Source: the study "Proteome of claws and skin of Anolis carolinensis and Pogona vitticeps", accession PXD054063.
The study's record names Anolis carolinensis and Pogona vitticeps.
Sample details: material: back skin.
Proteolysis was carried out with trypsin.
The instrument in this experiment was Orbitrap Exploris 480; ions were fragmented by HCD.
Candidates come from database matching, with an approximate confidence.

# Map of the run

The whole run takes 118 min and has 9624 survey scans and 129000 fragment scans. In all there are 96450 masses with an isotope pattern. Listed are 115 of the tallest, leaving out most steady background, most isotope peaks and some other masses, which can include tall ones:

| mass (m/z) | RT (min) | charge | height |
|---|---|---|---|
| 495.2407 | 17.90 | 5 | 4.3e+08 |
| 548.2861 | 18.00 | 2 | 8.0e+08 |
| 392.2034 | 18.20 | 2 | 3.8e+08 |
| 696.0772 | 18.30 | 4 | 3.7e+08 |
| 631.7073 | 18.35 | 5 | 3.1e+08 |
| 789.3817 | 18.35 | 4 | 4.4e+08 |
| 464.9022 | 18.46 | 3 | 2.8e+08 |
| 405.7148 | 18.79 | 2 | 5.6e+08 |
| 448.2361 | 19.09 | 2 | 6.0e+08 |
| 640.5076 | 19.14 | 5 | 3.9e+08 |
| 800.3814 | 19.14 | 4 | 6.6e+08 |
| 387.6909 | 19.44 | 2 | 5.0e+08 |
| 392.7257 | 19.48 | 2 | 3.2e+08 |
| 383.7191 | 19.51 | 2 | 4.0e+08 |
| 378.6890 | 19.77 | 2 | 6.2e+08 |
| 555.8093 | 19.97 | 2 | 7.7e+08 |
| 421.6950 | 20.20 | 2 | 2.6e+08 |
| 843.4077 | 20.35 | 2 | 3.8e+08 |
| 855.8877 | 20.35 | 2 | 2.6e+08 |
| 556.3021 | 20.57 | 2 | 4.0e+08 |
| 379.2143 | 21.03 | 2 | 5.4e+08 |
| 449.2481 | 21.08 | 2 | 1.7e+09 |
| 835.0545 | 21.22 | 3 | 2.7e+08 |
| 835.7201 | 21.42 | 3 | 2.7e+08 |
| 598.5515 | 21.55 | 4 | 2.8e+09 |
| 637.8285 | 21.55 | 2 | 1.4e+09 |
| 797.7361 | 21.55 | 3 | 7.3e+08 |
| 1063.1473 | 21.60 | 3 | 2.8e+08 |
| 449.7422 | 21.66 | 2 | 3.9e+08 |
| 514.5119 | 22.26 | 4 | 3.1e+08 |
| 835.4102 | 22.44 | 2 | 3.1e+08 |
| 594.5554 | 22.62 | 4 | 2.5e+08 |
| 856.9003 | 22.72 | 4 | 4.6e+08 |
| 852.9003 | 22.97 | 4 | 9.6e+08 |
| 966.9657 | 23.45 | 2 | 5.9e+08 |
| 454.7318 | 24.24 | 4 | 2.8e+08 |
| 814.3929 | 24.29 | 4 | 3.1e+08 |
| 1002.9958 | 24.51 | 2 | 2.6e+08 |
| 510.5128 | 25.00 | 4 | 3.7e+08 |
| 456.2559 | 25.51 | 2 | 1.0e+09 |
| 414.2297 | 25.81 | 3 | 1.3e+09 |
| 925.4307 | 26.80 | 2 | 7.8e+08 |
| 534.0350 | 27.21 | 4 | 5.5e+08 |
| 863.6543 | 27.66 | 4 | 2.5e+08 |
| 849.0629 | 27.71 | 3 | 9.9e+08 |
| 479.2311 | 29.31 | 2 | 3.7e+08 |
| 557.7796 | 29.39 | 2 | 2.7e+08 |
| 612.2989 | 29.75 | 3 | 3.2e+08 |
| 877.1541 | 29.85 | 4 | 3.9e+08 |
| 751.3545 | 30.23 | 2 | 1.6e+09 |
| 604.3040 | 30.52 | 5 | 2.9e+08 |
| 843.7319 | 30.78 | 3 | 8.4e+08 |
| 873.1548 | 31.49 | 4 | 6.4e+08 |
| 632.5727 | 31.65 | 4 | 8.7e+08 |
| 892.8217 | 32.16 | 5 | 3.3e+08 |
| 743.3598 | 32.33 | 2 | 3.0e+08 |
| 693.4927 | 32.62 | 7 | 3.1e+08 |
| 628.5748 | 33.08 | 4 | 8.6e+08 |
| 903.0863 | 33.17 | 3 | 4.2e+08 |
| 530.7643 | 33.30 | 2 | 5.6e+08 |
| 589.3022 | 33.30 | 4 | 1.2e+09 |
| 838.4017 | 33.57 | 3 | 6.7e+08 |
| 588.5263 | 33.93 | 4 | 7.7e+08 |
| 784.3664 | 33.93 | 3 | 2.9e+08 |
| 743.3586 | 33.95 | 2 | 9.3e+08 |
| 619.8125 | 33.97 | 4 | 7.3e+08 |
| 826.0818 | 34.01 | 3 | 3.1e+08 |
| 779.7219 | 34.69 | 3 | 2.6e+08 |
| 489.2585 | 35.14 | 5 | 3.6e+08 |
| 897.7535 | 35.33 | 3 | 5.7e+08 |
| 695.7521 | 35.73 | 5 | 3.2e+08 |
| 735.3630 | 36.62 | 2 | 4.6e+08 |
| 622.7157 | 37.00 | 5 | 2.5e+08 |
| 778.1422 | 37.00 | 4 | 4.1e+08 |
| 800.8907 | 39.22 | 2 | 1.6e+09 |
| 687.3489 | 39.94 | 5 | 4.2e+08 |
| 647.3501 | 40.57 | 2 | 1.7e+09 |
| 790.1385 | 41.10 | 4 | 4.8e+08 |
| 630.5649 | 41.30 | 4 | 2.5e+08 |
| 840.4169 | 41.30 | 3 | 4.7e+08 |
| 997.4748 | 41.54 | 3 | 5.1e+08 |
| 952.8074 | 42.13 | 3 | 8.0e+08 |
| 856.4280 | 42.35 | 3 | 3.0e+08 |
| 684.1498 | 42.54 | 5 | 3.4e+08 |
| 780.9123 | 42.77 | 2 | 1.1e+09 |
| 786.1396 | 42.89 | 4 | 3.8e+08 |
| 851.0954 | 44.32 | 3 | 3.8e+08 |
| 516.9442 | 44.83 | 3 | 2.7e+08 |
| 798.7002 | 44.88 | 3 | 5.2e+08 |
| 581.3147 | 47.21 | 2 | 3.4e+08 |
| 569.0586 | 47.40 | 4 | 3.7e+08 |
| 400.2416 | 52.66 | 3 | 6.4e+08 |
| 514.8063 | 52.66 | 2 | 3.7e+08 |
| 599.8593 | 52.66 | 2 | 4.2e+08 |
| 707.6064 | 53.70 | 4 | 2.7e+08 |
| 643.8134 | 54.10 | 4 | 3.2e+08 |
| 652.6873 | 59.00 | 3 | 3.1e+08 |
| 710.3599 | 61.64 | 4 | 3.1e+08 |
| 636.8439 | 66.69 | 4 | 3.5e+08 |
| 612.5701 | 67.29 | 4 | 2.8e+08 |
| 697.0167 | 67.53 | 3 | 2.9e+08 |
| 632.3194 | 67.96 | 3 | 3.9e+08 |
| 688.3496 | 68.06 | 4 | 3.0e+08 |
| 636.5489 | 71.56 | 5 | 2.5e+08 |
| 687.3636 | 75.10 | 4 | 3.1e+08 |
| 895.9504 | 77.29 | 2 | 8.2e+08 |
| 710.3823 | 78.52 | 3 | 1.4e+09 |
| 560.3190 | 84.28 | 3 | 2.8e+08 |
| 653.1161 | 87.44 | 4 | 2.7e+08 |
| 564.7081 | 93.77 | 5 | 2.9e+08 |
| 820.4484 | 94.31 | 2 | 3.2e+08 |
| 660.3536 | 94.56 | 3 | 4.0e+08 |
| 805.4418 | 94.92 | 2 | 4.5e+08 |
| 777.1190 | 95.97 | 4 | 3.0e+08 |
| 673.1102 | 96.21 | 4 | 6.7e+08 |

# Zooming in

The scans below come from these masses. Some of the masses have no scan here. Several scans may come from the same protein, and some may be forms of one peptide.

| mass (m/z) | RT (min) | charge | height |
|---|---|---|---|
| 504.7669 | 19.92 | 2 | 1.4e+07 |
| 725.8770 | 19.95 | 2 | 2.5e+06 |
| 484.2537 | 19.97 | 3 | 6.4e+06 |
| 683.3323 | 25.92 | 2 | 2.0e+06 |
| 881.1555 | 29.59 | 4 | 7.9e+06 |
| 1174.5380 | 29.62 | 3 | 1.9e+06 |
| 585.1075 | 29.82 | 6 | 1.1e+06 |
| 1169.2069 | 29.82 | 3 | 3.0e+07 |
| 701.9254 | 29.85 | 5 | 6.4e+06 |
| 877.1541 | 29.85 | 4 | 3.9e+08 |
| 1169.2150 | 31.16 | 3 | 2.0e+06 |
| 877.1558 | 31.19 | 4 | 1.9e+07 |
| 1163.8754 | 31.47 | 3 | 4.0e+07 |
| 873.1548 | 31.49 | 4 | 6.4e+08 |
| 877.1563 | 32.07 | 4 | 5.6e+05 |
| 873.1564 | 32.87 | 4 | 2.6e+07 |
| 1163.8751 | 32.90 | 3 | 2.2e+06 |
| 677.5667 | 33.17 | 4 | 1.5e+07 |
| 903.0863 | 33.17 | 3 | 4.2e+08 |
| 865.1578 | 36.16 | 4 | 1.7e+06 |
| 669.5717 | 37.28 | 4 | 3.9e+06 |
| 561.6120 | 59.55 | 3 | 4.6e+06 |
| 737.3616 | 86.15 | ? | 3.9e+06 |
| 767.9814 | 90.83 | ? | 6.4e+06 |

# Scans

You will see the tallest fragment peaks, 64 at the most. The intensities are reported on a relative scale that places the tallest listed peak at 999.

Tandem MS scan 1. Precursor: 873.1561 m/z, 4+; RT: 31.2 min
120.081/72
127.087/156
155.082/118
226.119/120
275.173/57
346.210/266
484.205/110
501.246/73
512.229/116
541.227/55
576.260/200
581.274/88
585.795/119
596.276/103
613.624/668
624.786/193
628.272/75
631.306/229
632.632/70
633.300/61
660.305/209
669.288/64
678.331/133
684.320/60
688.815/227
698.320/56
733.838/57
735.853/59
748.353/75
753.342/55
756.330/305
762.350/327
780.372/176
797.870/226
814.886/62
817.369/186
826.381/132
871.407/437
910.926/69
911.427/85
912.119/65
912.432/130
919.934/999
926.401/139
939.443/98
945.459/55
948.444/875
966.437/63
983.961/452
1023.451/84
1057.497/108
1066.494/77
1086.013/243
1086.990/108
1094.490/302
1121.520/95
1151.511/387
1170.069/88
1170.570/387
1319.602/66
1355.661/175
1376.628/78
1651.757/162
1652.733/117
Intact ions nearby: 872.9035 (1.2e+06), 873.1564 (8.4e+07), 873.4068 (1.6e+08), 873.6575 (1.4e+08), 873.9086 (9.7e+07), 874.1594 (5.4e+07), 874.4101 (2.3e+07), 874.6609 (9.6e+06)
ID: GAP[Oxidation]GDRGEP[Oxidation]GPAGPAGFAGPP[Oxidation]GTDGQPGAKGEP[Oxidation]GDAGAK [low]
What each peak is: 120.081 imm(F), 127.087 internal GP-CO, 155.082 internal GP, 226.119 internal QP, 275.173 y3, 346.210 y4, 484.205 internal PP[Oxidation]GTD, 501.246 internal PAGFAG, 512.229 b11(2+), 541.227 internal PP[Oxidation]GTDG, 576.260 b13(2+), 581.274 y19(3+), 585.795 y13(2+), 613.624 y20(3+), 624.786 b14(2+), 628.272 internal P[Oxidation]GDRGE, 631.306 y7, 632.632 y21(3+), 660.305 b15(2+), 678.331 y15(2+), 688.815 b16(2+), 735.853 y16(2+), 753.342 b17-H2O(2+), 756.330 b8, 762.350 b17(2+), 780.372 y26(3+), 797.870 b18(2+), 814.886 y18(2+), 817.369 y9, 826.381 b19(2+), 871.407 y19(2+), 910.926 y20-H2O(2+), 911.427 y20-NH3(2+), 919.934 y20(2+), 926.401 b10, 939.443 y21-H2O(2+), 945.459 y10, 948.444 y21(2+), 983.961 y22(2+), 1023.451 b11, 1057.497 y23(2+), 1066.494 a12, 1086.013 y24(2+), 1094.490 b12, 1121.520 y25(2+), 1151.511 b13, 1170.570 y13, 1319.602 b15, 1355.661 y15, 1376.628 b16, 1651.757 b19

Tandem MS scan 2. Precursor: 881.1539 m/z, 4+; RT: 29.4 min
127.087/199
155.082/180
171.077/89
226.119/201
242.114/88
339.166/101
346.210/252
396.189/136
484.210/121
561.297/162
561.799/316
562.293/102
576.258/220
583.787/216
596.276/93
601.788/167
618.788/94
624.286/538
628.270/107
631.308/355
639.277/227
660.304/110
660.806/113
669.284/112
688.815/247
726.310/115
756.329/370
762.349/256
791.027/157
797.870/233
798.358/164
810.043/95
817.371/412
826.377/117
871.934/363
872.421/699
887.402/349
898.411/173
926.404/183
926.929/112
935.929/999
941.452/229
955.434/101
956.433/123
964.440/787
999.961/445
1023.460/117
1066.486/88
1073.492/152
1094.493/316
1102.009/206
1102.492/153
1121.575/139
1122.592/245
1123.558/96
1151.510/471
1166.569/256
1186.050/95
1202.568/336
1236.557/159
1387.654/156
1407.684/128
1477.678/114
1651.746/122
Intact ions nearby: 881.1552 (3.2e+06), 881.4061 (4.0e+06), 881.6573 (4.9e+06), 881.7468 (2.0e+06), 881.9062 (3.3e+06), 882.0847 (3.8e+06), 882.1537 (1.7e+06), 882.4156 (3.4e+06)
ID: GAP[Oxidation]GDRGEP[Oxidation]GPAGPAGFAGP[Oxidation]P[Oxidation]GTDGQP[Oxidation]GAKGEP[Oxidation]GDAGAK [very low]
What each peak is: 127.087 internal GP-CO, 155.082 internal GP, 171.077 internal P[Oxidation]G, 226.119 internal GPA, 242.114 b3, 339.166 internal P[Oxidation]GPA, 346.210 y4, 396.189 internal P[Oxidation]GPAG, 576.258 b13(2+), 624.286 y20(3+), 628.270 internal P[Oxidation]GDRGE, 631.308 y7, 660.304 b15(2+), 660.806 b15(2+) 13C, 688.815 b16(2+), 756.329 b8, 762.349 b17(2+), 791.027 y26(3+), 797.870 b18(2+), 810.043 y27(3+), 817.371 y9, 826.377 b19(2+), 926.404 b10, 926.929 y20-H2O(2+), 935.929 y20(2+), 955.434 y21-H2O(2+), 964.440 y21(2+), 999.961 y22(2+), 1023.460 b11, 1073.492 y23(2+), 1094.493 b12, 1102.009 y24(2+), 1151.510 b13, 1186.050 y26(2+), 1651.746 b19

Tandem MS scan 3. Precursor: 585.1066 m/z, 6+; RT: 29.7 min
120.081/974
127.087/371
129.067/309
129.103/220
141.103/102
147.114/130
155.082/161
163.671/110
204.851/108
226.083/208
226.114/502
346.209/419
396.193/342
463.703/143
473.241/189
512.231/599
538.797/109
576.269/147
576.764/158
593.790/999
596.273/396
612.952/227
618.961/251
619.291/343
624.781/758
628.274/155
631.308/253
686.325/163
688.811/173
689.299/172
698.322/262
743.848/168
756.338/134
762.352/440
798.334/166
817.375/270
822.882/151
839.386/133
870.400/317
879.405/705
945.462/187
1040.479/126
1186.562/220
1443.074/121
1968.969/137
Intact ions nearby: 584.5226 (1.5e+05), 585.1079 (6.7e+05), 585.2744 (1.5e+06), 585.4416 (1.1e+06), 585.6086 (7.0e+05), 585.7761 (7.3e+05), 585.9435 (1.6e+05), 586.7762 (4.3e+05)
ID: GAP[Oxidation]GDRGEP[Oxidation]GPAGPAGFAGPP[Oxidation]GTDGQP[Oxidation]GAKGEP[Oxidation]GDAGAK [medium]
What each peak is: 120.081 imm(F), 127.087 internal GP-CO, 129.067 b2, 129.103 y1-H2O, 147.114 y1, 155.082 internal GP, 346.209 y4, 396.193 y13(3+), 463.703 b10(2+), 473.241 y10(2+), 512.231 b11(2+), 576.269 b13(2+), 593.790 y13(2+), 618.961 y20(3+), 619.291 y20(3+) 13C, 624.781 b14(2+), 628.274 internal P[Oxidation]GDRGE, 631.308 y7, 686.325 y15(2+), 688.811 b16(2+), 743.848 y16(2+), 756.338 b8, 762.352 b17(2+), 817.375 y9, 822.882 y18(2+), 870.400 y19-H2O(2+), 879.405 y19(2+), 945.462 y10, 1186.562 y13

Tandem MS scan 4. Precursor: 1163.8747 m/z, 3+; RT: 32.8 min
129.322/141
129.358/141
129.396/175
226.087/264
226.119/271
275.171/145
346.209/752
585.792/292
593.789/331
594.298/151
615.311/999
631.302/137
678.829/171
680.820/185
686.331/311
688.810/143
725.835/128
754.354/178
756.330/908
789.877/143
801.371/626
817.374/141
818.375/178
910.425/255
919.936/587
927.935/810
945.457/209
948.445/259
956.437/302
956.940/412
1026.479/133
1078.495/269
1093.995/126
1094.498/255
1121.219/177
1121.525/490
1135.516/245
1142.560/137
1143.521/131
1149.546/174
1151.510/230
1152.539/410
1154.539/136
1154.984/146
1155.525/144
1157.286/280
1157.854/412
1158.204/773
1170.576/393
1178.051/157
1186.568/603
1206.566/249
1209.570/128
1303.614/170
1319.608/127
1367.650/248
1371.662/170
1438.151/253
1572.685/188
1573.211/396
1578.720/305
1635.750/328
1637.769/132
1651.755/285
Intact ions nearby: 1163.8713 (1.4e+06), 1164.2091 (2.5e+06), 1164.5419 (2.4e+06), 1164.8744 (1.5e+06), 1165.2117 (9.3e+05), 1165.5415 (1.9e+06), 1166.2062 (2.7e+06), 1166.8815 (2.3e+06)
ID: GAP[Oxidation]GDRGEPGPAGPAGFAGPP[Oxidation]GTDGQP[Oxidation]GAKGEP[Oxidation]GDAGAK [very low]
What each peak is: 226.119 internal GPA, 275.171 y3, 346.209 y4, 593.789 y13(2+), 631.302 y7, 680.820 b16(2+), 686.331 y15(2+), 754.354 b17(2+), 756.330 b8, 789.877 b18(2+), 817.374 y9, 818.375 b19(2+), 927.935 y20(2+), 945.457 y10, 956.437 y21(2+), 956.940 y21(2+) 13C, 1078.495 b12, 1093.995 y24(2+), 1094.498 y24(2+) 13C, 1135.516 b13, 1143.521 b26-H2O(2+), 1152.539 b26(2+), 1157.854 precursor-H2O(3+), 1158.204 precursor-NH3(3+), 1178.051 y26(2+), 1186.568 y13, 1206.566 y27(2+), 1303.614 b15, 1367.650 y31(2+), 1371.662 y15, 1572.685 b35(2+), 1578.720 b18, 1635.750 b19

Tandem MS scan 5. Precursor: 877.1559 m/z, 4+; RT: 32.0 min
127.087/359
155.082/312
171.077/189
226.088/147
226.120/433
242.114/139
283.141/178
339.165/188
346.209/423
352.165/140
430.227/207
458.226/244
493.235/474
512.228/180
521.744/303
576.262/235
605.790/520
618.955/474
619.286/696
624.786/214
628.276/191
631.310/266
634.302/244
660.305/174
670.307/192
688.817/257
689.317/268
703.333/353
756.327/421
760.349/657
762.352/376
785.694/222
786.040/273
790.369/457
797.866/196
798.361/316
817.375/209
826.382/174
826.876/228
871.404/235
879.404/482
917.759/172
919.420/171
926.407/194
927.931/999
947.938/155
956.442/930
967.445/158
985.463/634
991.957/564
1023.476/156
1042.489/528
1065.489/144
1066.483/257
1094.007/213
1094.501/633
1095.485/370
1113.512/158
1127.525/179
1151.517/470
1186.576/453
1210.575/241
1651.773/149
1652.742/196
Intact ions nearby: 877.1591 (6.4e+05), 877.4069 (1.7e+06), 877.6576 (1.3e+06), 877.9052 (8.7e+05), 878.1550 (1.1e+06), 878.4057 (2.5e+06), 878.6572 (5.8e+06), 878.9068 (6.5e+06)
ID: GAP[Oxidation]GDRGEP[Oxidation]GPAGPAGFAGPP[Oxidation]GTDGQP[Oxidation]GAKGEP[Oxidation]GDAGAK [very low]
What each peak is: 127.087 internal GP-CO, 155.082 internal GP, 171.077 internal P[Oxidation]G, 226.120 internal GPA, 242.114 b3, 283.141 internal GPAG, 339.165 internal P[Oxidation]GPA, 346.209 y4, 512.228 b11(2+), 576.262 b13(2+), 618.955 y20(3+), 619.286 y20(3+) 13C, 624.786 b14(2+), 631.310 y7, 660.305 b15(2+), 688.817 b16(2+), 689.317 b16(2+) 13C, 756.327 b8, 760.349 y8, 762.352 b17(2+), 785.694 y26(3+), 797.866 b18(2+), 798.361 b18(2+) 13C, 817.375 y9, 826.382 b19(2+), 826.876 b19(2+) 13C, 879.404 y19(2+), 919.420 y20-NH3(2+), 926.407 b10, 927.931 y20(2+), 947.938 y21-NH3(2+), 956.442 y21(2+), 991.957 y22(2+), 1065.489 y23(2+), 1094.007 y24(2+), 1094.501 b12, 1151.517 b13, 1186.576 y13, 1651.773 b19

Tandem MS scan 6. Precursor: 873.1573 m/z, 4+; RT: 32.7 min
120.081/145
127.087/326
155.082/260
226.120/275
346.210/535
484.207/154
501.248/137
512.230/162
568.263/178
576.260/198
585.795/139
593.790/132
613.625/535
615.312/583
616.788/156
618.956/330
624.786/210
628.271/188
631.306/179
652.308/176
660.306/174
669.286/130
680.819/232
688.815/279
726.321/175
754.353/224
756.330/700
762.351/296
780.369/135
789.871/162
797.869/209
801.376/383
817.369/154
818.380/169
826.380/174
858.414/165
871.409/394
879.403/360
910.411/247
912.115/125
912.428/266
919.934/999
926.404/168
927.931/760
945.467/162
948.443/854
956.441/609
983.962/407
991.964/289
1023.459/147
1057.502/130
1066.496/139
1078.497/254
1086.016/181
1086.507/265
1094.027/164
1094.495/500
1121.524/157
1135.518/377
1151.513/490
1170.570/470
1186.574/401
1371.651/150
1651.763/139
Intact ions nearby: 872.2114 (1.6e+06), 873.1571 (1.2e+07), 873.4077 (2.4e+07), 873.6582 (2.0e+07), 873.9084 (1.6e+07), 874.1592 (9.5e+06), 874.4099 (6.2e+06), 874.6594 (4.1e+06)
ID: GAP[Oxidation]GDRGEP[Oxidation]GPAGPAGFAGPPGTDGQP[Oxidation]GAKGEP[Oxidation]GDAGAK [very low]
What each peak is: 120.081 imm(F), 127.087 internal GP-CO, 155.082 internal GP, 226.120 internal GPA, 346.210 y4, 501.248 internal PAGFAG, 512.230 b11(2+), 576.260 b13(2+), 593.790 y13(2+), 613.625 y20(3+), 624.786 b14(2+), 628.271 internal P[Oxidation]GDRGE, 631.306 y7, 660.306 b15(2+), 688.815 b16(2+), 756.330 b8, 762.351 b17(2+), 780.369 y26(3+), 797.869 b18(2+), 817.369 y9, 826.380 b19(2+), 871.409 y19(2+), 919.934 y20(2+), 926.404 b10, 945.467 y10, 948.443 y21(2+), 983.962 y22(2+), 1023.459 b11, 1057.502 y23(2+), 1066.496 a12, 1086.016 y24(2+), 1094.495 b12, 1121.524 y25(2+), 1151.513 b13, 1186.574 y13, 1371.651 y15, 1651.763 b19

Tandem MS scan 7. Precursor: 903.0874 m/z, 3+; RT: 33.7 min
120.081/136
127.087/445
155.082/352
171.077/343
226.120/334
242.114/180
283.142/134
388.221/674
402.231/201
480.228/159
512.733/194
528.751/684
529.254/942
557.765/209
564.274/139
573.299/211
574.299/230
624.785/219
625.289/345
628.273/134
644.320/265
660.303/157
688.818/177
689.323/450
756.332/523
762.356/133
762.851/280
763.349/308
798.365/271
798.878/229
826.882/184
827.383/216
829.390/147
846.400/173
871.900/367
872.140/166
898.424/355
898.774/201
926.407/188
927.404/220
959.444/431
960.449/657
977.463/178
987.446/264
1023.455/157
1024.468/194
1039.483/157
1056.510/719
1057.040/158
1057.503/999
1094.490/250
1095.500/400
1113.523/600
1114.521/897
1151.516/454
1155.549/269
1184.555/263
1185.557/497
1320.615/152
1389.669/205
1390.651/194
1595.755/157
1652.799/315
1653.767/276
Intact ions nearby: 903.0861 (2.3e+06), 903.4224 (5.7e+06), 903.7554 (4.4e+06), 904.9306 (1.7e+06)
ID: GAP[Oxidation]GDRGEP[Oxidation]GPAGPAGFAGPP[Oxidation]GTDGQP[Oxidation]GAK [low]
What each peak is: 120.081 imm(F), 226.120 internal GPA, 242.114 b3, 283.142 internal GPAG, 388.221 y4, 480.228 y10(2+), 528.751 y11(2+), 573.299 y6, 624.785 b14(2+), 628.273 internal P[Oxidation]GDRGE, 660.303 b15(2+), 688.818 b16(2+), 756.332 b8, 762.356 b17(2+), 798.878 y18-NH3(2+), 846.400 y9, 926.407 b10, 927.404 b10 13C, 959.444 y10, 1023.455 b11, 1039.483 y11-NH3, 1056.510 y11, 1094.490 b12, 1095.500 y12-H2O, 1113.523 y12, 1151.516 b13, 1184.555 y13, 1595.755 y18-H2O

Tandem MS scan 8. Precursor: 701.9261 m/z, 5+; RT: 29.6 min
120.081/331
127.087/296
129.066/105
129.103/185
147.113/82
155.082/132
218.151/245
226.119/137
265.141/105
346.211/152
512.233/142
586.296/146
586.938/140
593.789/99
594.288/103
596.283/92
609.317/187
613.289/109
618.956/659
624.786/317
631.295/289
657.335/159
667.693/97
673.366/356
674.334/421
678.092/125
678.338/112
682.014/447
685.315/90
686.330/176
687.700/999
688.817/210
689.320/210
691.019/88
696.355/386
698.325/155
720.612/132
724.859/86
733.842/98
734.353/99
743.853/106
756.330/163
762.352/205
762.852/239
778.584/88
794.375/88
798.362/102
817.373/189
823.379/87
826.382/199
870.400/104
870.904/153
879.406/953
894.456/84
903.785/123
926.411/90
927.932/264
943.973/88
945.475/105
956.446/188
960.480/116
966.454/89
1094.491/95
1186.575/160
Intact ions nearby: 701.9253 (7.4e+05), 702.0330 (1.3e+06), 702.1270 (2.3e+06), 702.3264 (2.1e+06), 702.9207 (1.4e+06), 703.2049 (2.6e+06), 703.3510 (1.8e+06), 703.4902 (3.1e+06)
ID: GAP[Oxidation]GDRGEP[Oxidation]GPAGPAGFAGPP[Oxidation]GTDGQP[Oxidation]GAKGEP[Oxidation]GDAGAK [medium]
What each peak is: 120.081 imm(F), 127.087 internal GP-CO, 129.066 b2, 129.103 y1-H2O, 147.113 y1, 155.082 internal GP, 218.151 y2, 226.119 internal GPA, 346.211 y4, 512.233 b11(2+), 593.789 y13(2+), 594.288 y13(2+) 13C, 618.956 y20(3+), 624.786 b14(2+), 686.330 y15(2+), 688.817 b16(2+), 689.320 b16(2+) 13C, 698.325 precursor-H2O(5+), 743.853 y16(2+), 756.330 b8, 762.352 b17(2+), 762.852 b17(2+) 13C, 794.375 y17(2+), 817.373 y9, 826.382 b19(2+), 870.400 y19-H2O(2+), 870.904 y19-H2O(2+) 13C, 879.406 y19(2+), 926.411 b10, 927.932 y20(2+), 945.475 y10, 956.446 y21(2+), 1094.491 b12, 1186.575 y13

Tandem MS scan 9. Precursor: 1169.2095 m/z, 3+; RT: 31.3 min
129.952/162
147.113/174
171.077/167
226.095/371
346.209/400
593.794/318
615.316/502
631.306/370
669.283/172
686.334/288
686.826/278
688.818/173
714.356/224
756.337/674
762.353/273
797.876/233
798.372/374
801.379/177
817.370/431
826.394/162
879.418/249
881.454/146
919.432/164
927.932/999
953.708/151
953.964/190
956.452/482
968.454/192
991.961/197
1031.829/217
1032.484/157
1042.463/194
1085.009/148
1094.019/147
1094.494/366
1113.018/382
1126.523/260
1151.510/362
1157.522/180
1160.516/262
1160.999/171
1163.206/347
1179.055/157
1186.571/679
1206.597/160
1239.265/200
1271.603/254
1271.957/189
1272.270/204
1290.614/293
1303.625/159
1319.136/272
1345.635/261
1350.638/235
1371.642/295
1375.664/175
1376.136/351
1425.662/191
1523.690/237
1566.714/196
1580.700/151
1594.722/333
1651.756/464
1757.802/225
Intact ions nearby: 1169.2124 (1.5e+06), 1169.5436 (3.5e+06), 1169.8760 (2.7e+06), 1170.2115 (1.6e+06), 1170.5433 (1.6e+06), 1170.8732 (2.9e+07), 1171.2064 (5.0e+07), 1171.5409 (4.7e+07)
ID: GAP[Oxidation]GDRGEP[Oxidation]GPAGPAGFAGPP[Oxidation]GTDGQP[Oxidation]GAKGEP[Oxidation]GDAGAK [very low]
What each peak is: 147.113 y1, 171.077 internal P[Oxidation]G, 346.209 y4, 593.794 y13(2+), 631.306 y7, 686.334 y15(2+), 688.818 b16(2+), 756.337 b8, 762.353 b17(2+), 797.876 b18(2+), 798.372 b18(2+) 13C, 817.370 y9, 927.932 y20(2+), 956.452 y21(2+), 991.961 y22(2+), 1085.009 y24-H2O(2+), 1094.019 y24(2+), 1094.494 b12, 1126.523 y37(3+), 1151.510 b13, 1160.516 b26(2+), 1163.206 precursor-H2O(3+), 1186.571 y13, 1290.614 y29(2+), 1319.136 y30(2+), 1371.642 y15, 1523.690 b17, 1580.700 b35(2+), 1594.722 b18, 1651.756 b19, 1757.802 y19

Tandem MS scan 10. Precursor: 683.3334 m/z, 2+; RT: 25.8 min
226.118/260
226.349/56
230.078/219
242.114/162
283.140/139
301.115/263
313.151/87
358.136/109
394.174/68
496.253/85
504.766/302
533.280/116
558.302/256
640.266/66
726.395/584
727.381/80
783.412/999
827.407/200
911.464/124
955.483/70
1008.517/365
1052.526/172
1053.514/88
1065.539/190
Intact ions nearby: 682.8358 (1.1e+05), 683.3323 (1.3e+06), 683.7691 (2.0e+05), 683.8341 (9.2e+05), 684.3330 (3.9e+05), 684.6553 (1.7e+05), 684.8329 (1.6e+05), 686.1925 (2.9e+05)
ID: [Carbamyl]-GEAGPQGPAGPTGAR [fairly high]
What each peak is: 226.118 internal PQ, 230.078 b2, 283.140 internal GPQ, 301.115 b3, 313.151 internal GPTG, 358.136 b4, 496.253 y11-NH3(2+), 504.766 y11(2+), 533.280 y12(2+), 558.302 y6, 640.266 b7, 726.395 y8, 783.412 y9, 911.464 y10, 1008.517 y11, 1065.539 y12

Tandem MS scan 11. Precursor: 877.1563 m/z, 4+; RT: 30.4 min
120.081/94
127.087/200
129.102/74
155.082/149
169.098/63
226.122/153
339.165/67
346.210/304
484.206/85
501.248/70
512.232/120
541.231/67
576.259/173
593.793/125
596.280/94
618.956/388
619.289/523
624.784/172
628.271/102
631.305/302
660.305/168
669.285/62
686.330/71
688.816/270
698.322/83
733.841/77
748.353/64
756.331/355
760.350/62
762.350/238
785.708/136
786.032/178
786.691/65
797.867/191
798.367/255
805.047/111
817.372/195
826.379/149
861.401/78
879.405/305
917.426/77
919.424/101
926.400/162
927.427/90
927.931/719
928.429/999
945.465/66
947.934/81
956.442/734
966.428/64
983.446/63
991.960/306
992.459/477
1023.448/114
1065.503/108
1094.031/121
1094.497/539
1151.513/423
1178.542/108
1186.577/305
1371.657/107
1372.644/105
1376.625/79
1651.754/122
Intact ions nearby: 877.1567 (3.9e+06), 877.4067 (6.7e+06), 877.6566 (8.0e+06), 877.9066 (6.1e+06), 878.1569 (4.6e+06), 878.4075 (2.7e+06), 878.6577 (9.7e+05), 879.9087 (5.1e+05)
ID: GAP[Oxidation]GDRGEP[Oxidation]GPAGPAGFAGPP[Oxidation]GTDGQP[Oxidation]GAKGEP[Oxidation]GDAGAK [medium]
What each peak is: 120.081 imm(F), 127.087 internal GP-CO, 129.102 y1-H2O, 155.082 internal GP, 169.098 internal PA, 339.165 internal P[Oxidation]GPA, 346.210 y4, 484.206 internal PP[Oxidation]GTD, 501.248 internal PAGFAG, 512.232 b11(2+), 541.231 internal PP[Oxidation]GTDG, 576.259 b13(2+), 593.793 y13(2+), 618.956 y20(3+), 619.289 y20(3+) 13C, 624.784 b14(2+), 628.271 internal P[Oxidation]GDRGE, 631.305 y7, 660.305 b15(2+), 686.330 y15(2+), 688.816 b16(2+), 756.331 b8, 760.350 y8, 762.350 b17(2+), 785.708 y26(3+), 797.867 b18(2+), 798.367 b18(2+) 13C, 817.372 y9, 826.379 b19(2+), 879.405 y19(2+), 917.426 y31(3+), 919.424 y20-NH3(2+), 926.400 b10, 927.931 y20(2+), 928.429 y20(2+) 13C, 945.465 y10, 947.934 y21-NH3(2+), 956.442 y21(2+), 983.446 y22-NH3(2+), 991.960 y22(2+), 992.459 y22(2+) 13C, 1023.448 b11, 1065.503 y23(2+), 1094.497 b12, 1151.513 b13, 1186.577 y13, 1371.657 y15, 1376.625 b16, 1651.754 b19

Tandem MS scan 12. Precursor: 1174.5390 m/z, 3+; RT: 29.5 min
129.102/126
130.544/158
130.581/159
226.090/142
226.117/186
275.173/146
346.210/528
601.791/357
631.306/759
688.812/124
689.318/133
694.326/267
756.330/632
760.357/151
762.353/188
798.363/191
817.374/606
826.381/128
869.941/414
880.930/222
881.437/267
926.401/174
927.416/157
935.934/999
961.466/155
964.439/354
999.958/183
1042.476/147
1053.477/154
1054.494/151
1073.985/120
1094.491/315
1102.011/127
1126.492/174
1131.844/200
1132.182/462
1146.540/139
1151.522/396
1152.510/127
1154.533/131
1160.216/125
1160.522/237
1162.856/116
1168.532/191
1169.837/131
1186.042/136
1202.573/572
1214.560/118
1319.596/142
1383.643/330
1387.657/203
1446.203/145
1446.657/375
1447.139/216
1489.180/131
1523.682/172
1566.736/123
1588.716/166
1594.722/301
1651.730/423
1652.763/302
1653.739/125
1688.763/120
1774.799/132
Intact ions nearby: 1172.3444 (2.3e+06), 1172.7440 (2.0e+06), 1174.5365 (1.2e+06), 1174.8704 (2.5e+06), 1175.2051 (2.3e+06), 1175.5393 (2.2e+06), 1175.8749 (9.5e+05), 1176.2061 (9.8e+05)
ID: GAP[Oxidation]GDRGEP[Oxidation]GPAGPAGFAGP[Oxidation]P[Oxidation]GTDGQP[Oxidation]GAKGEP[Oxidation]GDAGAK [very low]
What each peak is: 129.102 y1-H2O, 275.173 y3, 346.210 y4, 631.306 y7, 688.812 b16(2+), 689.318 b16(2+) 13C, 756.330 b8, 760.357 y8, 762.353 b17(2+), 817.374 y9, 826.381 b19(2+), 926.401 b10, 927.416 y20-NH3(2+), 935.934 y20(2+), 964.439 y21(2+), 999.958 y22(2+), 1094.491 b12, 1102.011 y24(2+), 1131.844 y37(3+), 1132.182 y37(3+) 13C, 1151.522 b13, 1168.532 b26(2+), 1186.042 y26(2+), 1214.560 y27(2+), 1319.596 b15, 1383.643 y31(2+), 1523.682 b17, 1566.736 a18, 1588.716 b35(2+), 1594.722 b18, 1651.730 b19, 1652.763 b37(2+), 1688.763 y37-NH3(2+)

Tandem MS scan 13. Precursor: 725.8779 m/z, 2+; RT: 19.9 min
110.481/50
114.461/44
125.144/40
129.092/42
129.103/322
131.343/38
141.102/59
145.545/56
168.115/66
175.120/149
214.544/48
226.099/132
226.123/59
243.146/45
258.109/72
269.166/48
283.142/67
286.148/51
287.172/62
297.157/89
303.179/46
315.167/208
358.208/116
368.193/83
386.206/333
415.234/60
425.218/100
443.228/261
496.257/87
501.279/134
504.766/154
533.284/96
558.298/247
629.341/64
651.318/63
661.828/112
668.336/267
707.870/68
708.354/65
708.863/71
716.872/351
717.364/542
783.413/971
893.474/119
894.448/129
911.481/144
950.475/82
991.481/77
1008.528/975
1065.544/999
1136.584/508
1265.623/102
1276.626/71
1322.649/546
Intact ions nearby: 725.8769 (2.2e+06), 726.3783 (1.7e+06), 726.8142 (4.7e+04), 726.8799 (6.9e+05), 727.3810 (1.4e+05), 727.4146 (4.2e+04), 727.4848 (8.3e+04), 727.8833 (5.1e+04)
Compared with scan 10, this peptide measures about 85.09 Da heavier. Recurring here: that scan's y6, y9, y10, y11, y11(2+), y12 and y12(2+). Moved by the same mass: that scan's b2 to 315.167 (b3 here), b3 to 386.206 (b4 here), b4 to 443.228 (b5 here).
ID: KGEAGPQGPAGPTGAR [high]
What each peak is: 168.115 b2-H2O, 175.120 y1, 258.109 internal GEA, 283.142 internal GPQ, 286.148 y3-NH3, 287.172 a3, 297.157 b3-H2O, 303.179 y3, 315.167 b3, 358.208 a4, 368.193 b4-H2O, 386.206 b4, 415.234 a5, 425.218 b5-H2O, 443.228 b5, 496.257 y11-NH3(2+), 501.279 y5, 504.766 y11(2+), 533.284 y12(2+), 558.298 y6, 629.341 y7, 651.318 b7-NH3, 661.828 y15(2+), 668.336 b7, 716.872 precursor-H2O(2+), 717.364 precursor-NH3(2+), 783.413 y9, 893.474 y10-H2O, 894.448 y10-NH3, 911.481 y10, 950.475 b11, 1008.528 y11, 1065.544 y12, 1136.584 y13, 1265.623 y14, 1276.626 b15, 1322.649 y15

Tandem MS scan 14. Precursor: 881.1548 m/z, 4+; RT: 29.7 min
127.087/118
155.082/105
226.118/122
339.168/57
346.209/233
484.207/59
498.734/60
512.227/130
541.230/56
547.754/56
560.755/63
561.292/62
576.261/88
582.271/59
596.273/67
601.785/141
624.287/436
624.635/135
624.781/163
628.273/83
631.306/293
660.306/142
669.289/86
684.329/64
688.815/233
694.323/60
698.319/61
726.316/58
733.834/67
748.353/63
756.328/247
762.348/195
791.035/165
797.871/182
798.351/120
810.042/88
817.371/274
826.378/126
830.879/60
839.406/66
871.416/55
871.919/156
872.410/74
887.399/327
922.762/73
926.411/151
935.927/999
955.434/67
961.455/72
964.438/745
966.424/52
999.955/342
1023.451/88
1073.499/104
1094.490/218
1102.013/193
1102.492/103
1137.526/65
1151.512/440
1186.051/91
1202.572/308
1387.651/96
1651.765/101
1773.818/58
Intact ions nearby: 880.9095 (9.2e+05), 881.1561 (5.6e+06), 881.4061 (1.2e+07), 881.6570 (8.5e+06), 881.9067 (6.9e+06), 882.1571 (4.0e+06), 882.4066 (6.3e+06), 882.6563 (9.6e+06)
ID: GAP[Oxidation]GDRGEP[Oxidation]GPAGPAGFAGP[Oxidation]P[Oxidation]GTDGQP[Oxidation]GAKGEP[Oxidation]GDAGAK [very low]
What each peak is: 127.087 internal GP-CO, 155.082 internal GP, 226.118 internal GPA, 339.168 internal P[Oxidation]GPA, 346.209 y4, 512.227 b11(2+), 547.754 b12(2+), 576.261 b13(2+), 624.287 y20(3+), 624.781 b14(2+), 628.273 internal P[Oxidation]GDRGE, 631.306 y7, 660.306 b15(2+), 688.815 b16(2+), 756.328 b8, 762.348 b17(2+), 791.035 y26(3+), 797.871 b18(2+), 810.042 y27(3+), 817.371 y9, 826.378 b19(2+), 922.762 y31(3+), 935.927 y20(2+), 955.434 y21-H2O(2+), 964.438 y21(2+), 999.955 y22(2+), 1023.451 b11, 1073.499 y23(2+), 1094.490 b12, 1102.013 y24(2+), 1137.526 y25(2+), 1151.512 b13, 1186.051 y26(2+), 1651.765 b19

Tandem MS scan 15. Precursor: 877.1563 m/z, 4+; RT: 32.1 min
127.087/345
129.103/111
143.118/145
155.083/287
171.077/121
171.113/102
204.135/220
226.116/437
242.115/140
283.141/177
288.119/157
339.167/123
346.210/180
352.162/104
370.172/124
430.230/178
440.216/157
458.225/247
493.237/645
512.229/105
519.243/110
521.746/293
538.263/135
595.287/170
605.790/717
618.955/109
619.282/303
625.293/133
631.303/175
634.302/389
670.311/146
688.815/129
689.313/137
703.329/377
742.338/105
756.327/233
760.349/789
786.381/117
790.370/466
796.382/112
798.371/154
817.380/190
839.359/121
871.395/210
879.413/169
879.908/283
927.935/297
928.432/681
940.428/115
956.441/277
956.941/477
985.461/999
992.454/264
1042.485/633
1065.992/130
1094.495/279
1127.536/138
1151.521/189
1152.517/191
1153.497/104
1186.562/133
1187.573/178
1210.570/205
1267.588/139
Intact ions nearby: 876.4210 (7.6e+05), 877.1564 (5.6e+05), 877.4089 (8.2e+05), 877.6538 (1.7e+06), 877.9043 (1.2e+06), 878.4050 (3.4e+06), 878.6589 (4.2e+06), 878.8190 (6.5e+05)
ID: GAP[Oxidation]GDRGEP[Oxidation]GPAGPAGFAGPP[Oxidation]GTDGQP[Oxidation]GAKGEP[Oxidation]GDAGAK [very low]
What each peak is: 129.103 y1-H2O, 242.115 b3, 283.141 internal GPAG, 339.167 internal P[Oxidation]GPA, 346.210 y4, 370.172 internal QP[Oxidation]GA, 512.229 b11(2+), 618.955 y20(3+), 631.303 y7, 688.815 b16(2+), 689.313 b16(2+) 13C, 742.338 y8-H2O, 756.327 b8, 760.349 y8, 817.380 y9, 879.413 y19(2+), 879.908 y19(2+) 13C, 927.935 y20(2+), 928.432 y10-NH3, 956.441 y21(2+), 956.941 y21(2+) 13C, 1094.495 b12, 1151.521 b13, 1152.517 b13 13C, 1186.562 y13, 1187.573 y13 13C

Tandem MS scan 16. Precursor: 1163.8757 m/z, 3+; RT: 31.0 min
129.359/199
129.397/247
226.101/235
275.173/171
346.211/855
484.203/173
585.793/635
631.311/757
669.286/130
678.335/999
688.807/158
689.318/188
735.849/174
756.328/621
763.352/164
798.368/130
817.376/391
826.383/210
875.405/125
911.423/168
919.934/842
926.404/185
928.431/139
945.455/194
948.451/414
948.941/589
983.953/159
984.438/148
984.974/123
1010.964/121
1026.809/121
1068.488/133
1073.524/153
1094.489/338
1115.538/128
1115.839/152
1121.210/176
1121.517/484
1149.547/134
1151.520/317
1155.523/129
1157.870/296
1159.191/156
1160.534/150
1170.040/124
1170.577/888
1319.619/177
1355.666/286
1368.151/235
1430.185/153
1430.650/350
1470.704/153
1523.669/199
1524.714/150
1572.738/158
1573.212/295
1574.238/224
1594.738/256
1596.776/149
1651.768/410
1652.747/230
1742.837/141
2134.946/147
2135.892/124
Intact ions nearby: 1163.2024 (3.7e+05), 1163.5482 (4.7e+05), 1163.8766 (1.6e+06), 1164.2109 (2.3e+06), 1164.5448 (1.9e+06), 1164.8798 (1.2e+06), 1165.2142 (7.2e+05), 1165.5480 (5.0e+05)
ID: GAP[Oxidation]GDRGEP[Oxidation]GPAGPAGFAGPP[Oxidation]GTDGQPGAKGEP[Oxidation]GDAGAK [medium]
What each peak is: 275.173 y3, 346.211 y4, 585.793 y13(2+), 631.311 y7, 678.335 y15(2+), 688.807 b16(2+), 735.849 y16(2+), 756.328 b8, 817.376 y9, 826.383 b19(2+), 911.423 y20-NH3(2+), 919.934 y20(2+), 926.404 b10, 928.431 y10-NH3, 945.455 y10, 948.451 y21(2+), 983.953 y22(2+), 1073.524 y12, 1094.489 b12, 1121.517 y25(2+), 1151.520 b13, 1157.870 precursor-H2O(3+), 1160.534 b26(2+), 1170.040 y26(2+), 1170.577 y13, 1319.619 b15, 1355.666 y15, 1430.185 b32(2+), 1470.704 y16, 1523.669 b17, 1572.738 b35(2+), 1594.738 b18, 1651.768 b19, 2134.946 b24

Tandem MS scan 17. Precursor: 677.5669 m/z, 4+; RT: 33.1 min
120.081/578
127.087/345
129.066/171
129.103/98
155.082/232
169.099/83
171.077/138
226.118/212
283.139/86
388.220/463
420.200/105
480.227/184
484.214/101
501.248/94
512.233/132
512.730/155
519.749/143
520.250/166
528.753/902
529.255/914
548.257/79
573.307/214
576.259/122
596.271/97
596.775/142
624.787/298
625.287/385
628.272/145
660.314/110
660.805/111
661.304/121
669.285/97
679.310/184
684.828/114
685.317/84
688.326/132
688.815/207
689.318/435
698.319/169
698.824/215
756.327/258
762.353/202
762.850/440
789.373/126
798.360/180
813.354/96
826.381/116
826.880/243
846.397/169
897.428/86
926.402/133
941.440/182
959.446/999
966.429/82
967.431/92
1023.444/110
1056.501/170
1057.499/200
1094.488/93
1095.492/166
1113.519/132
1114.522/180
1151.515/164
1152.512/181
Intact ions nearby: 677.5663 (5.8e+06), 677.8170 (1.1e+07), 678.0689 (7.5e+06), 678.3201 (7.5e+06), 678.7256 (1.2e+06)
ID: GAP[Oxidation]GDRGEP[Oxidation]GPAGPAGFAGPP[Oxidation]GTDGQP[Oxidation]GAK [low]
What each peak is: 120.081 imm(F), 127.087 internal GP-CO, 129.066 b2, 129.103 y1-H2O, 155.082 internal GP, 169.099 internal PA, 171.077 internal P[Oxidation]G, 226.118 internal GPA, 283.139 internal GPAG, 388.220 y4, 480.227 y10(2+), 501.248 internal PAGFAG, 512.233 b11(2+), 512.730 b11(2+) 13C, 519.749 y11-H2O(2+), 520.250 y11-H2O(2+) 13C, 528.753 y11(2+), 529.255 y11(2+) 13C, 548.257 y12-H2O(2+), 573.307 y6, 576.259 b13(2+), 624.787 b14(2+), 625.287 b14(2+) 13C, 628.272 internal P[Oxidation]GDRGE, 688.326 y7, 688.815 b16(2+), 756.327 b8, 762.353 b17(2+), 789.373 y8, 826.381 b19(2+), 846.397 y9, 926.402 b10, 941.440 y10-H2O, 959.446 y10, 1023.444 b11, 1056.501 y11, 1057.499 y11 13C, 1094.488 b12, 1113.519 y12, 1114.522 y12 13C, 1151.515 b13, 1152.512 b13 13C

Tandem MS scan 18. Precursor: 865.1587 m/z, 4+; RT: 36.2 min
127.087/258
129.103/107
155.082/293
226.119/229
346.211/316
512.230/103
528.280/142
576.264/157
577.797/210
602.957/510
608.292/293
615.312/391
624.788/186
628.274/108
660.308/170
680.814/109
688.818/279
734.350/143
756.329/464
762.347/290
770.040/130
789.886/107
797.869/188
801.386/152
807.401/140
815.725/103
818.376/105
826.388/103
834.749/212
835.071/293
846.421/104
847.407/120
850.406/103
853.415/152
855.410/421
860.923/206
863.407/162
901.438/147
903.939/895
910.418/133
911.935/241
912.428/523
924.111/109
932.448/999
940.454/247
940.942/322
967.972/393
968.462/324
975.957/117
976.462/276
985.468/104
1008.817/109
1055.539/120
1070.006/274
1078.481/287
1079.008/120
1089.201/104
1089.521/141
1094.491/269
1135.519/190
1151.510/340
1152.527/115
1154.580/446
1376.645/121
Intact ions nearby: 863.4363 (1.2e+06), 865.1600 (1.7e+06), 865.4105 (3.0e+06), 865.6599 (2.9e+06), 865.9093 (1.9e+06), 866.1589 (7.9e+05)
ID: GAP[Oxidation]GDRGEP[Oxidation]GPAGPAGFAGPPGTDGQPGAKGEPGDAGAK [very low]; else GAP[Oxidation]GDRGEPGP[Oxidation]AGPAGFAGPPGTDGQPGAKGEPGDAGAK [very low]
What each peak is (first sequence): 127.087 internal GP-CO, 129.103 y1-H2O, 155.082 internal GP, 226.119 internal QP, 346.211 y4, 512.230 b11(2+), 576.264 b13(2+), 577.797 y13(2+), 602.957 y20(3+), 615.312 y7, 624.788 b14(2+), 628.274 internal P[Oxidation]GDRGE, 660.308 b15(2+), 688.818 b16(2+), 756.329 b8, 762.347 b17(2+), 797.869 b18(2+), 801.386 y9, 826.388 b19(2+), 846.421 y19-H2O(2+), 855.410 y19(2+), 901.438 y31(3+), 903.939 y20(2+), 932.448 y21(2+), 967.972 y22(2+), 1070.006 y24(2+), 1094.491 b12, 1151.510 b13, 1152.527 b26(2+), 1154.580 y13, 1376.645 b16

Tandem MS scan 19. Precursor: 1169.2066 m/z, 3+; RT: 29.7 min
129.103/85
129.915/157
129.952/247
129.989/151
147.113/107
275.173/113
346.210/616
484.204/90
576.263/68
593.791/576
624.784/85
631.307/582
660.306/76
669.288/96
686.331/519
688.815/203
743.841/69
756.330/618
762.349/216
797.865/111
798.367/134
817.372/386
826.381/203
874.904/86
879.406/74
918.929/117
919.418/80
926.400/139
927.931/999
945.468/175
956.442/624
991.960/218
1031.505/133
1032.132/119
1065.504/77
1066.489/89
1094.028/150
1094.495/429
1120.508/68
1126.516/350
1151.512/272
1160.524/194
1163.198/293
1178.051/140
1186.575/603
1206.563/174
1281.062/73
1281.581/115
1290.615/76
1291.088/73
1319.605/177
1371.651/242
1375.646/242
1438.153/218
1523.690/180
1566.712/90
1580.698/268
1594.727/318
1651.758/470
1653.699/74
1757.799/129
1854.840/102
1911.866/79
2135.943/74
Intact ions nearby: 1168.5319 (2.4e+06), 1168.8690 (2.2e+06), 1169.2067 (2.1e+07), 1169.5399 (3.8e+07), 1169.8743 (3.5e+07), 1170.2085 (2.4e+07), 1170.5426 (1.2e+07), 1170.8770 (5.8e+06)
ID: GAP[Oxidation]GDRGEP[Oxidation]GPAGPAGFAGPP[Oxidation]GTDGQP[Oxidation]GAKGEP[Oxidation]GDAGAK [medium]
What each peak is: 129.103 y1-H2O, 147.113 y1, 275.173 y3, 346.210 y4, 484.204 internal PP[Oxidation]GTD, 576.263 b13(2+), 593.791 y13(2+), 624.784 b14(2+), 631.307 y7, 660.306 b15(2+), 686.331 y15(2+), 688.815 b16(2+), 743.841 y16(2+), 756.330 b8, 762.349 b17(2+), 797.865 b18(2+), 798.367 b18(2+) 13C, 817.372 y9, 826.381 b19(2+), 874.904 b20(2+), 879.406 y19(2+), 918.929 y20-H2O(2+), 919.418 y20-NH3(2+), 926.400 b10, 927.931 y20(2+), 945.468 y10, 956.442 y21(2+), 991.960 y22(2+), 1065.504 y23(2+), 1066.489 a12, 1094.495 b12, 1120.508 y25-H2O(2+), 1126.516 y37(3+), 1151.512 b13, 1160.524 b26(2+), 1163.198 precursor-H2O(3+), 1178.051 y26(2+), 1186.575 y13, 1206.563 y27(2+), 1281.062 b29(2+), 1290.615 y29(2+), 1319.605 b15, 1371.651 y15, 1375.646 y31(2+), 1438.153 b32(2+), 1523.690 b17, 1580.698 b35(2+), 1594.727 b18, 1651.758 b19, 1757.799 y19, 1854.840 y20, 1911.866 y21

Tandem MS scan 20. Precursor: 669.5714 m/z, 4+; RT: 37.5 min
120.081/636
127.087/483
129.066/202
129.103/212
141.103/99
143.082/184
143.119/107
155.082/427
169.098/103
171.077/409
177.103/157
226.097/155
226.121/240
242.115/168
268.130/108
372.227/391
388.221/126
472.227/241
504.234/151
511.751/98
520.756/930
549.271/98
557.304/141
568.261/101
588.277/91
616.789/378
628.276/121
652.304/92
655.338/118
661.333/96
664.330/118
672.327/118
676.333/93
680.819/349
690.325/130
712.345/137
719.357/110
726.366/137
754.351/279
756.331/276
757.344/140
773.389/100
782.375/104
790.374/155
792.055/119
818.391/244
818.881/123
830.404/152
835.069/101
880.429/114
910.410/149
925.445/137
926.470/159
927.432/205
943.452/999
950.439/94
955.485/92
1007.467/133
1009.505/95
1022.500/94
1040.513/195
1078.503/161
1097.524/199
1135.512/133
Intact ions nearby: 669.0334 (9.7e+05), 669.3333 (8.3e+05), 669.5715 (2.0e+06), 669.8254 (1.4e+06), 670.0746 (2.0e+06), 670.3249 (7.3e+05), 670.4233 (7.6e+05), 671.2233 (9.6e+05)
ID: GAP[Oxidation]GDRGEPGPAGPAGFAGPP[Oxidation]GTDGQPGAK [medium]
What each peak is: 120.081 imm(F), 127.087 internal PG-CO, 129.066 b2, 129.103 y1-H2O, 141.103 internal PA-CO, 143.082 internal P[Oxidation]G-CO, 155.082 internal PG, 169.098 internal PA, 171.077 internal P[Oxidation]G, 226.121 internal QP, 242.115 b3, 268.130 internal GPP[Oxidation], 372.227 y4, 472.227 y10(2+), 504.234 b11(2+), 511.751 y11-H2O(2+), 520.756 y11(2+), 549.271 y12(2+), 557.304 y6, 568.261 b13(2+), 616.789 b14(2+), 628.276 internal P[Oxidation]GDRGE, 652.304 b15(2+), 672.327 y7, 680.819 b16(2+), 754.351 b17(2+), 756.331 b8, 773.389 y8, 790.374 y18-H2O(2+), 818.391 b19(2+), 830.404 y9, 910.410 b10, 925.445 y10-H2O, 943.452 y10, 1007.467 b11, 1022.500 y11-H2O, 1040.513 y11, 1078.503 b12, 1097.524 y12, 1135.512 b13

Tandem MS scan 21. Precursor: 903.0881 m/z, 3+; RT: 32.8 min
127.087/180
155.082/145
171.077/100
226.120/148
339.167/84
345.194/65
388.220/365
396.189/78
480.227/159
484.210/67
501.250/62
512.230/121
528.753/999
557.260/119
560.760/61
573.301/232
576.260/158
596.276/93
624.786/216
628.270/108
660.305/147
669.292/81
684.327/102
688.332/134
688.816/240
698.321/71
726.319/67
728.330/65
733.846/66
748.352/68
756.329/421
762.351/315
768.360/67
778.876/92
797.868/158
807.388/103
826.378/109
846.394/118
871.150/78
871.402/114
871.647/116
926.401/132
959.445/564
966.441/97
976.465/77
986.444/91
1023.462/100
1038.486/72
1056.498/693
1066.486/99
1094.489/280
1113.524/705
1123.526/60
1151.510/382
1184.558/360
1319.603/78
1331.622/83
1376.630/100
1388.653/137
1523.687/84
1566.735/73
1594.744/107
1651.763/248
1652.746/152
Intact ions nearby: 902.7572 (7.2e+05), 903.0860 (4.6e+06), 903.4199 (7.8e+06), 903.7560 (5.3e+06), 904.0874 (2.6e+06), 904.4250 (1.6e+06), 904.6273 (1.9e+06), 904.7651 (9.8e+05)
ID: GAP[Oxidation]GDRGEP[Oxidation]GPAGPAGFAGPP[Oxidation]GTDGQP[Oxidation]GAK [low]
What each peak is: 127.087 internal GP-CO, 155.082 internal GP, 171.077 internal P[Oxidation]G, 226.120 internal GPA, 339.167 internal P[Oxidation]GPA, 388.220 y4, 396.189 internal P[Oxidation]GPAG, 480.227 y10(2+), 501.250 internal PAGFAG, 512.230 b11(2+), 528.753 y11(2+), 557.260 y12(2+), 573.301 y6, 576.260 b13(2+), 624.786 b14(2+), 628.270 internal P[Oxidation]GDRGE, 660.305 b15(2+), 688.332 y7, 688.816 b16(2+), 728.330 a8, 756.329 b8, 762.351 b17(2+), 778.876 y17(2+), 797.868 b18(2+), 807.388 y18(2+), 826.378 b19(2+), 846.394 y9, 926.401 b10, 959.445 y10, 976.465 y22(2+), 1023.462 b11, 1038.486 y11-H2O, 1056.498 y11, 1094.489 b12, 1113.524 y12, 1151.510 b13, 1184.558 y13, 1319.603 b15, 1331.622 y14, 1376.630 b16, 1388.653 y15, 1523.687 b17, 1566.735 a18, 1594.744 b18, 1651.763 b19

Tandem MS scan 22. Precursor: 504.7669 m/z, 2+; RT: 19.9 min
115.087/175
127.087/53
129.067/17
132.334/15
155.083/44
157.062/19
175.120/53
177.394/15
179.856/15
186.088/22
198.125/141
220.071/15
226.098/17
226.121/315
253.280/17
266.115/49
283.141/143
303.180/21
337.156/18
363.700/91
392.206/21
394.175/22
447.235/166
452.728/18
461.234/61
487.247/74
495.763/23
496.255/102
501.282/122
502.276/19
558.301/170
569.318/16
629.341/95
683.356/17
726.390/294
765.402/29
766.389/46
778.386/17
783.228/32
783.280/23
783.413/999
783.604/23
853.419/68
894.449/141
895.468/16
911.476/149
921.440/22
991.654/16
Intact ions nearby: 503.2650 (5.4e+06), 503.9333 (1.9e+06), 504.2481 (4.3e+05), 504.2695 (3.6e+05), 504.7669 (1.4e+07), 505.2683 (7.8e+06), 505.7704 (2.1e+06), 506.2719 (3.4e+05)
Compared with scan 13, this peptide measures about 442.22 Da lighter. The two peak together, so the shorter may have broken off the longer in the ion source. The peaks in common include that scan's y1, y3, y5, y6, y7, y9 and y10. Moved by the same mass: scan 13's b7 to 226.121 (b2 here).
ID: PQGPAGPTGAR [high]
What each peak is: 127.087 internal GP-CO, 129.067 internal AG, 155.083 internal GP, 175.120 y1, 186.088 internal QG, 198.125 a2, 226.121 b2, 266.115 b3-NH3, 283.141 b3, 303.180 y3, 363.700 y8(2+), 392.206 y9(2+), 447.235 y10-H2O(2+), 495.763 precursor-H2O(2+), 496.255 precursor-NH3(2+), 501.282 y5, 558.301 y6, 629.341 y7, 726.390 y8, 765.402 y9-H2O, 766.389 y9-NH3, 783.413 y9, 894.449 y10-NH3, 911.476 y10

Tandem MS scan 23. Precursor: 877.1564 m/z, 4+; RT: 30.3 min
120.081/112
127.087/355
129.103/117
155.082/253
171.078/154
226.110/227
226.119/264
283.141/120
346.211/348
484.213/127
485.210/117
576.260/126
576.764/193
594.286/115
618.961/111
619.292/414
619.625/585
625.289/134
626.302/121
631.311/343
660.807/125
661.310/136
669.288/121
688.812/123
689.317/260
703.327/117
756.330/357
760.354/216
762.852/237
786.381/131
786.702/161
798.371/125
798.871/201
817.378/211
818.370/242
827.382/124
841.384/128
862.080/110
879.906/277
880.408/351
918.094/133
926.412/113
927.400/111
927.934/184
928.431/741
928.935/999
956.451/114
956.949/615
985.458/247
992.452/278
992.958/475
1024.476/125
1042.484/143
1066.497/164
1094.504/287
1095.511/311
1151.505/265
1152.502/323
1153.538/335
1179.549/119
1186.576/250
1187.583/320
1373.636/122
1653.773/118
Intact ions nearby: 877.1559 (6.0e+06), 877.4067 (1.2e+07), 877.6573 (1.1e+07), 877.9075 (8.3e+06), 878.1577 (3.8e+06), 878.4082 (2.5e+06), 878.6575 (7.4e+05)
ID: GAP[Oxidation]GDRGEP[Oxidation]GPAGPAGFAGPP[Oxidation]GTDGQP[Oxidation]GAKGEP[Oxidation]GDAGAK [very low]
What each peak is: 120.081 imm(F), 129.103 y1-H2O, 226.119 internal GPA, 283.141 internal GPAG, 346.211 y4, 576.260 b13(2+), 618.961 y20(3+), 631.311 y7, 688.812 b16(2+), 756.330 b8, 760.354 y8, 817.378 y9, 926.412 b10, 927.934 y20(2+), 928.431 y10-NH3, 956.451 y21(2+), 1066.497 a12, 1094.504 b12, 1095.511 b12 13C, 1151.505 b13, 1152.502 b13 13C, 1186.576 y13, 1187.583 y13 13C, 1373.636 b31(2+)

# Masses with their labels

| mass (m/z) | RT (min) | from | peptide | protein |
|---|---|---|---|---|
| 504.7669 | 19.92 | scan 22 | PQGPAGPTGAR | COL1A1 |
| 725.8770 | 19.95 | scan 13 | KGEAGPQGPAGPTGAR | COL1A1 |
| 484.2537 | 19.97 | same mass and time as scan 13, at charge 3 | KGEAGPQGPAGPTGAR | COL1A1 |
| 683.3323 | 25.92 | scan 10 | [Carbamyl]-GEAGPQGPAGPTGAR | COL1A1 |
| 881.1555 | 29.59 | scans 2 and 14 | GAP[Oxidation]GDRGEP[Oxidation]GPAGPAGFAGP[Oxidation]P[Oxidation]GTDGQP[Oxidation]GAKGEP[Oxidation]GDAGAK (only a guess) | COL1A1, if the peptide is right |
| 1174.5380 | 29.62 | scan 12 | GAP[Oxidation]GDRGEP[Oxidation]GPAGPAGFAGP[Oxidation]P[Oxidation]GTDGQP[Oxidation]GAKGEP[Oxidation]GDAGAK (only a guess) | COL1A1, if the peptide is right |
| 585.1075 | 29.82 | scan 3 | GAP[Oxidation]GDRGEP[Oxidation]GPAGPAGFAGPP[Oxidation]GTDGQP[Oxidation]GAKGEP[Oxidation]GDAGAK (uncertain) | COL1A1, if the peptide is right |
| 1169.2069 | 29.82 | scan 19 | GAP[Oxidation]GDRGEP[Oxidation]GPAGPAGFAGPP[Oxidation]GTDGQP[Oxidation]GAKGEP[Oxidation]GDAGAK (uncertain) | COL1A1, if the peptide is right |
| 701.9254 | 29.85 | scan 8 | GAP[Oxidation]GDRGEP[Oxidation]GPAGPAGFAGPP[Oxidation]GTDGQP[Oxidation]GAKGEP[Oxidation]GDAGAK (uncertain) | COL1A1, if the peptide is right |
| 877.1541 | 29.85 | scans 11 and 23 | GAP[Oxidation]GDRGEP[Oxidation]GPAGPAGFAGPP[Oxidation]GTDGQP[Oxidation]GAKGEP[Oxidation]GDAGAK (uncertain) | COL1A1, if the peptide is right |
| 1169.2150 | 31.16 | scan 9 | GAP[Oxidation]GDRGEP[Oxidation]GPAGPAGFAGPP[Oxidation]GTDGQP[Oxidation]GAKGEP[Oxidation]GDAGAK (only a guess) | COL1A1, if the peptide is right |
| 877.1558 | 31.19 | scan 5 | GAP[Oxidation]GDRGEP[Oxidation]GPAGPAGFAGPP[Oxidation]GTDGQP[Oxidation]GAKGEP[Oxidation]GDAGAK (only a guess) | COL1A1, if the peptide is right |
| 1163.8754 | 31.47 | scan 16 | GAP[Oxidation]GDRGEP[Oxidation]GPAGPAGFAGPP[Oxidation]GTDGQPGAKGEP[Oxidation]GDAGAK (uncertain) | COL1A1, if the peptide is right |
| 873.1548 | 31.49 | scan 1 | GAP[Oxidation]GDRGEP[Oxidation]GPAGPAGFAGPP[Oxidation]GTDGQPGAKGEP[Oxidation]GDAGAK (uncertain) | COL1A1, if the peptide is right |
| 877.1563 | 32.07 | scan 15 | GAP[Oxidation]GDRGEP[Oxidation]GPAGPAGFAGPP[Oxidation]GTDGQP[Oxidation]GAKGEP[Oxidation]GDAGAK (only a guess) | COL1A1, if the peptide is right |
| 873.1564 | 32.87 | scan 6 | GAP[Oxidation]GDRGEP[Oxidation]GPAGPAGFAGPPGTDGQP[Oxidation]GAKGEP[Oxidation]GDAGAK (only a guess) | COL1A1, if the peptide is right |
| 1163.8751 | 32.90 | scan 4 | GAP[Oxidation]GDRGEPGPAGPAGFAGPP[Oxidation]GTDGQP[Oxidation]GAKGEP[Oxidation]GDAGAK (only a guess) | COL1A1, if the peptide is right |
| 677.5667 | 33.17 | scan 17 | GAP[Oxidation]GDRGEP[Oxidation]GPAGPAGFAGPP[Oxidation]GTDGQP[Oxidation]GAK (uncertain) | COL1A1, if the peptide is right |
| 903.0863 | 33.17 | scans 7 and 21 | GAP[Oxidation]GDRGEP[Oxidation]GPAGPAGFAGPP[Oxidation]GTDGQP[Oxidation]GAK (uncertain) | COL1A1, if the peptide is right |
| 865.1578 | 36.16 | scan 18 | GAP[Oxidation]GDRGEP[Oxidation]GPAGPAGFAGPPGTDGQPGAKGEPGDAGAK (only a guess) | COL1A1, if the peptide is right |
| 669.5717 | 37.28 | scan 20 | GAP[Oxidation]GDRGEPGPAGPAGFAGPP[Oxidation]GTDGQPGAK (uncertain) | COL1A1, if the peptide is right |
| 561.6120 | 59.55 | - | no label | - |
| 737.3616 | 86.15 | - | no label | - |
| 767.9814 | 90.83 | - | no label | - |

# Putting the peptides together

- Scans 10, 13 and 22: 3 peptides of Collagen alpha-1(I) chain isoform X1 (COL1A1, A0A6J0TM70). These scans cover residues 771-786 of its 1453 residues. Scans 1, 2, 3, 4, 5, 6, 7, 8, 9, 11, 12, 14, 15, 16, 17, 18, 19, 20, 21 and 23 may belong here too.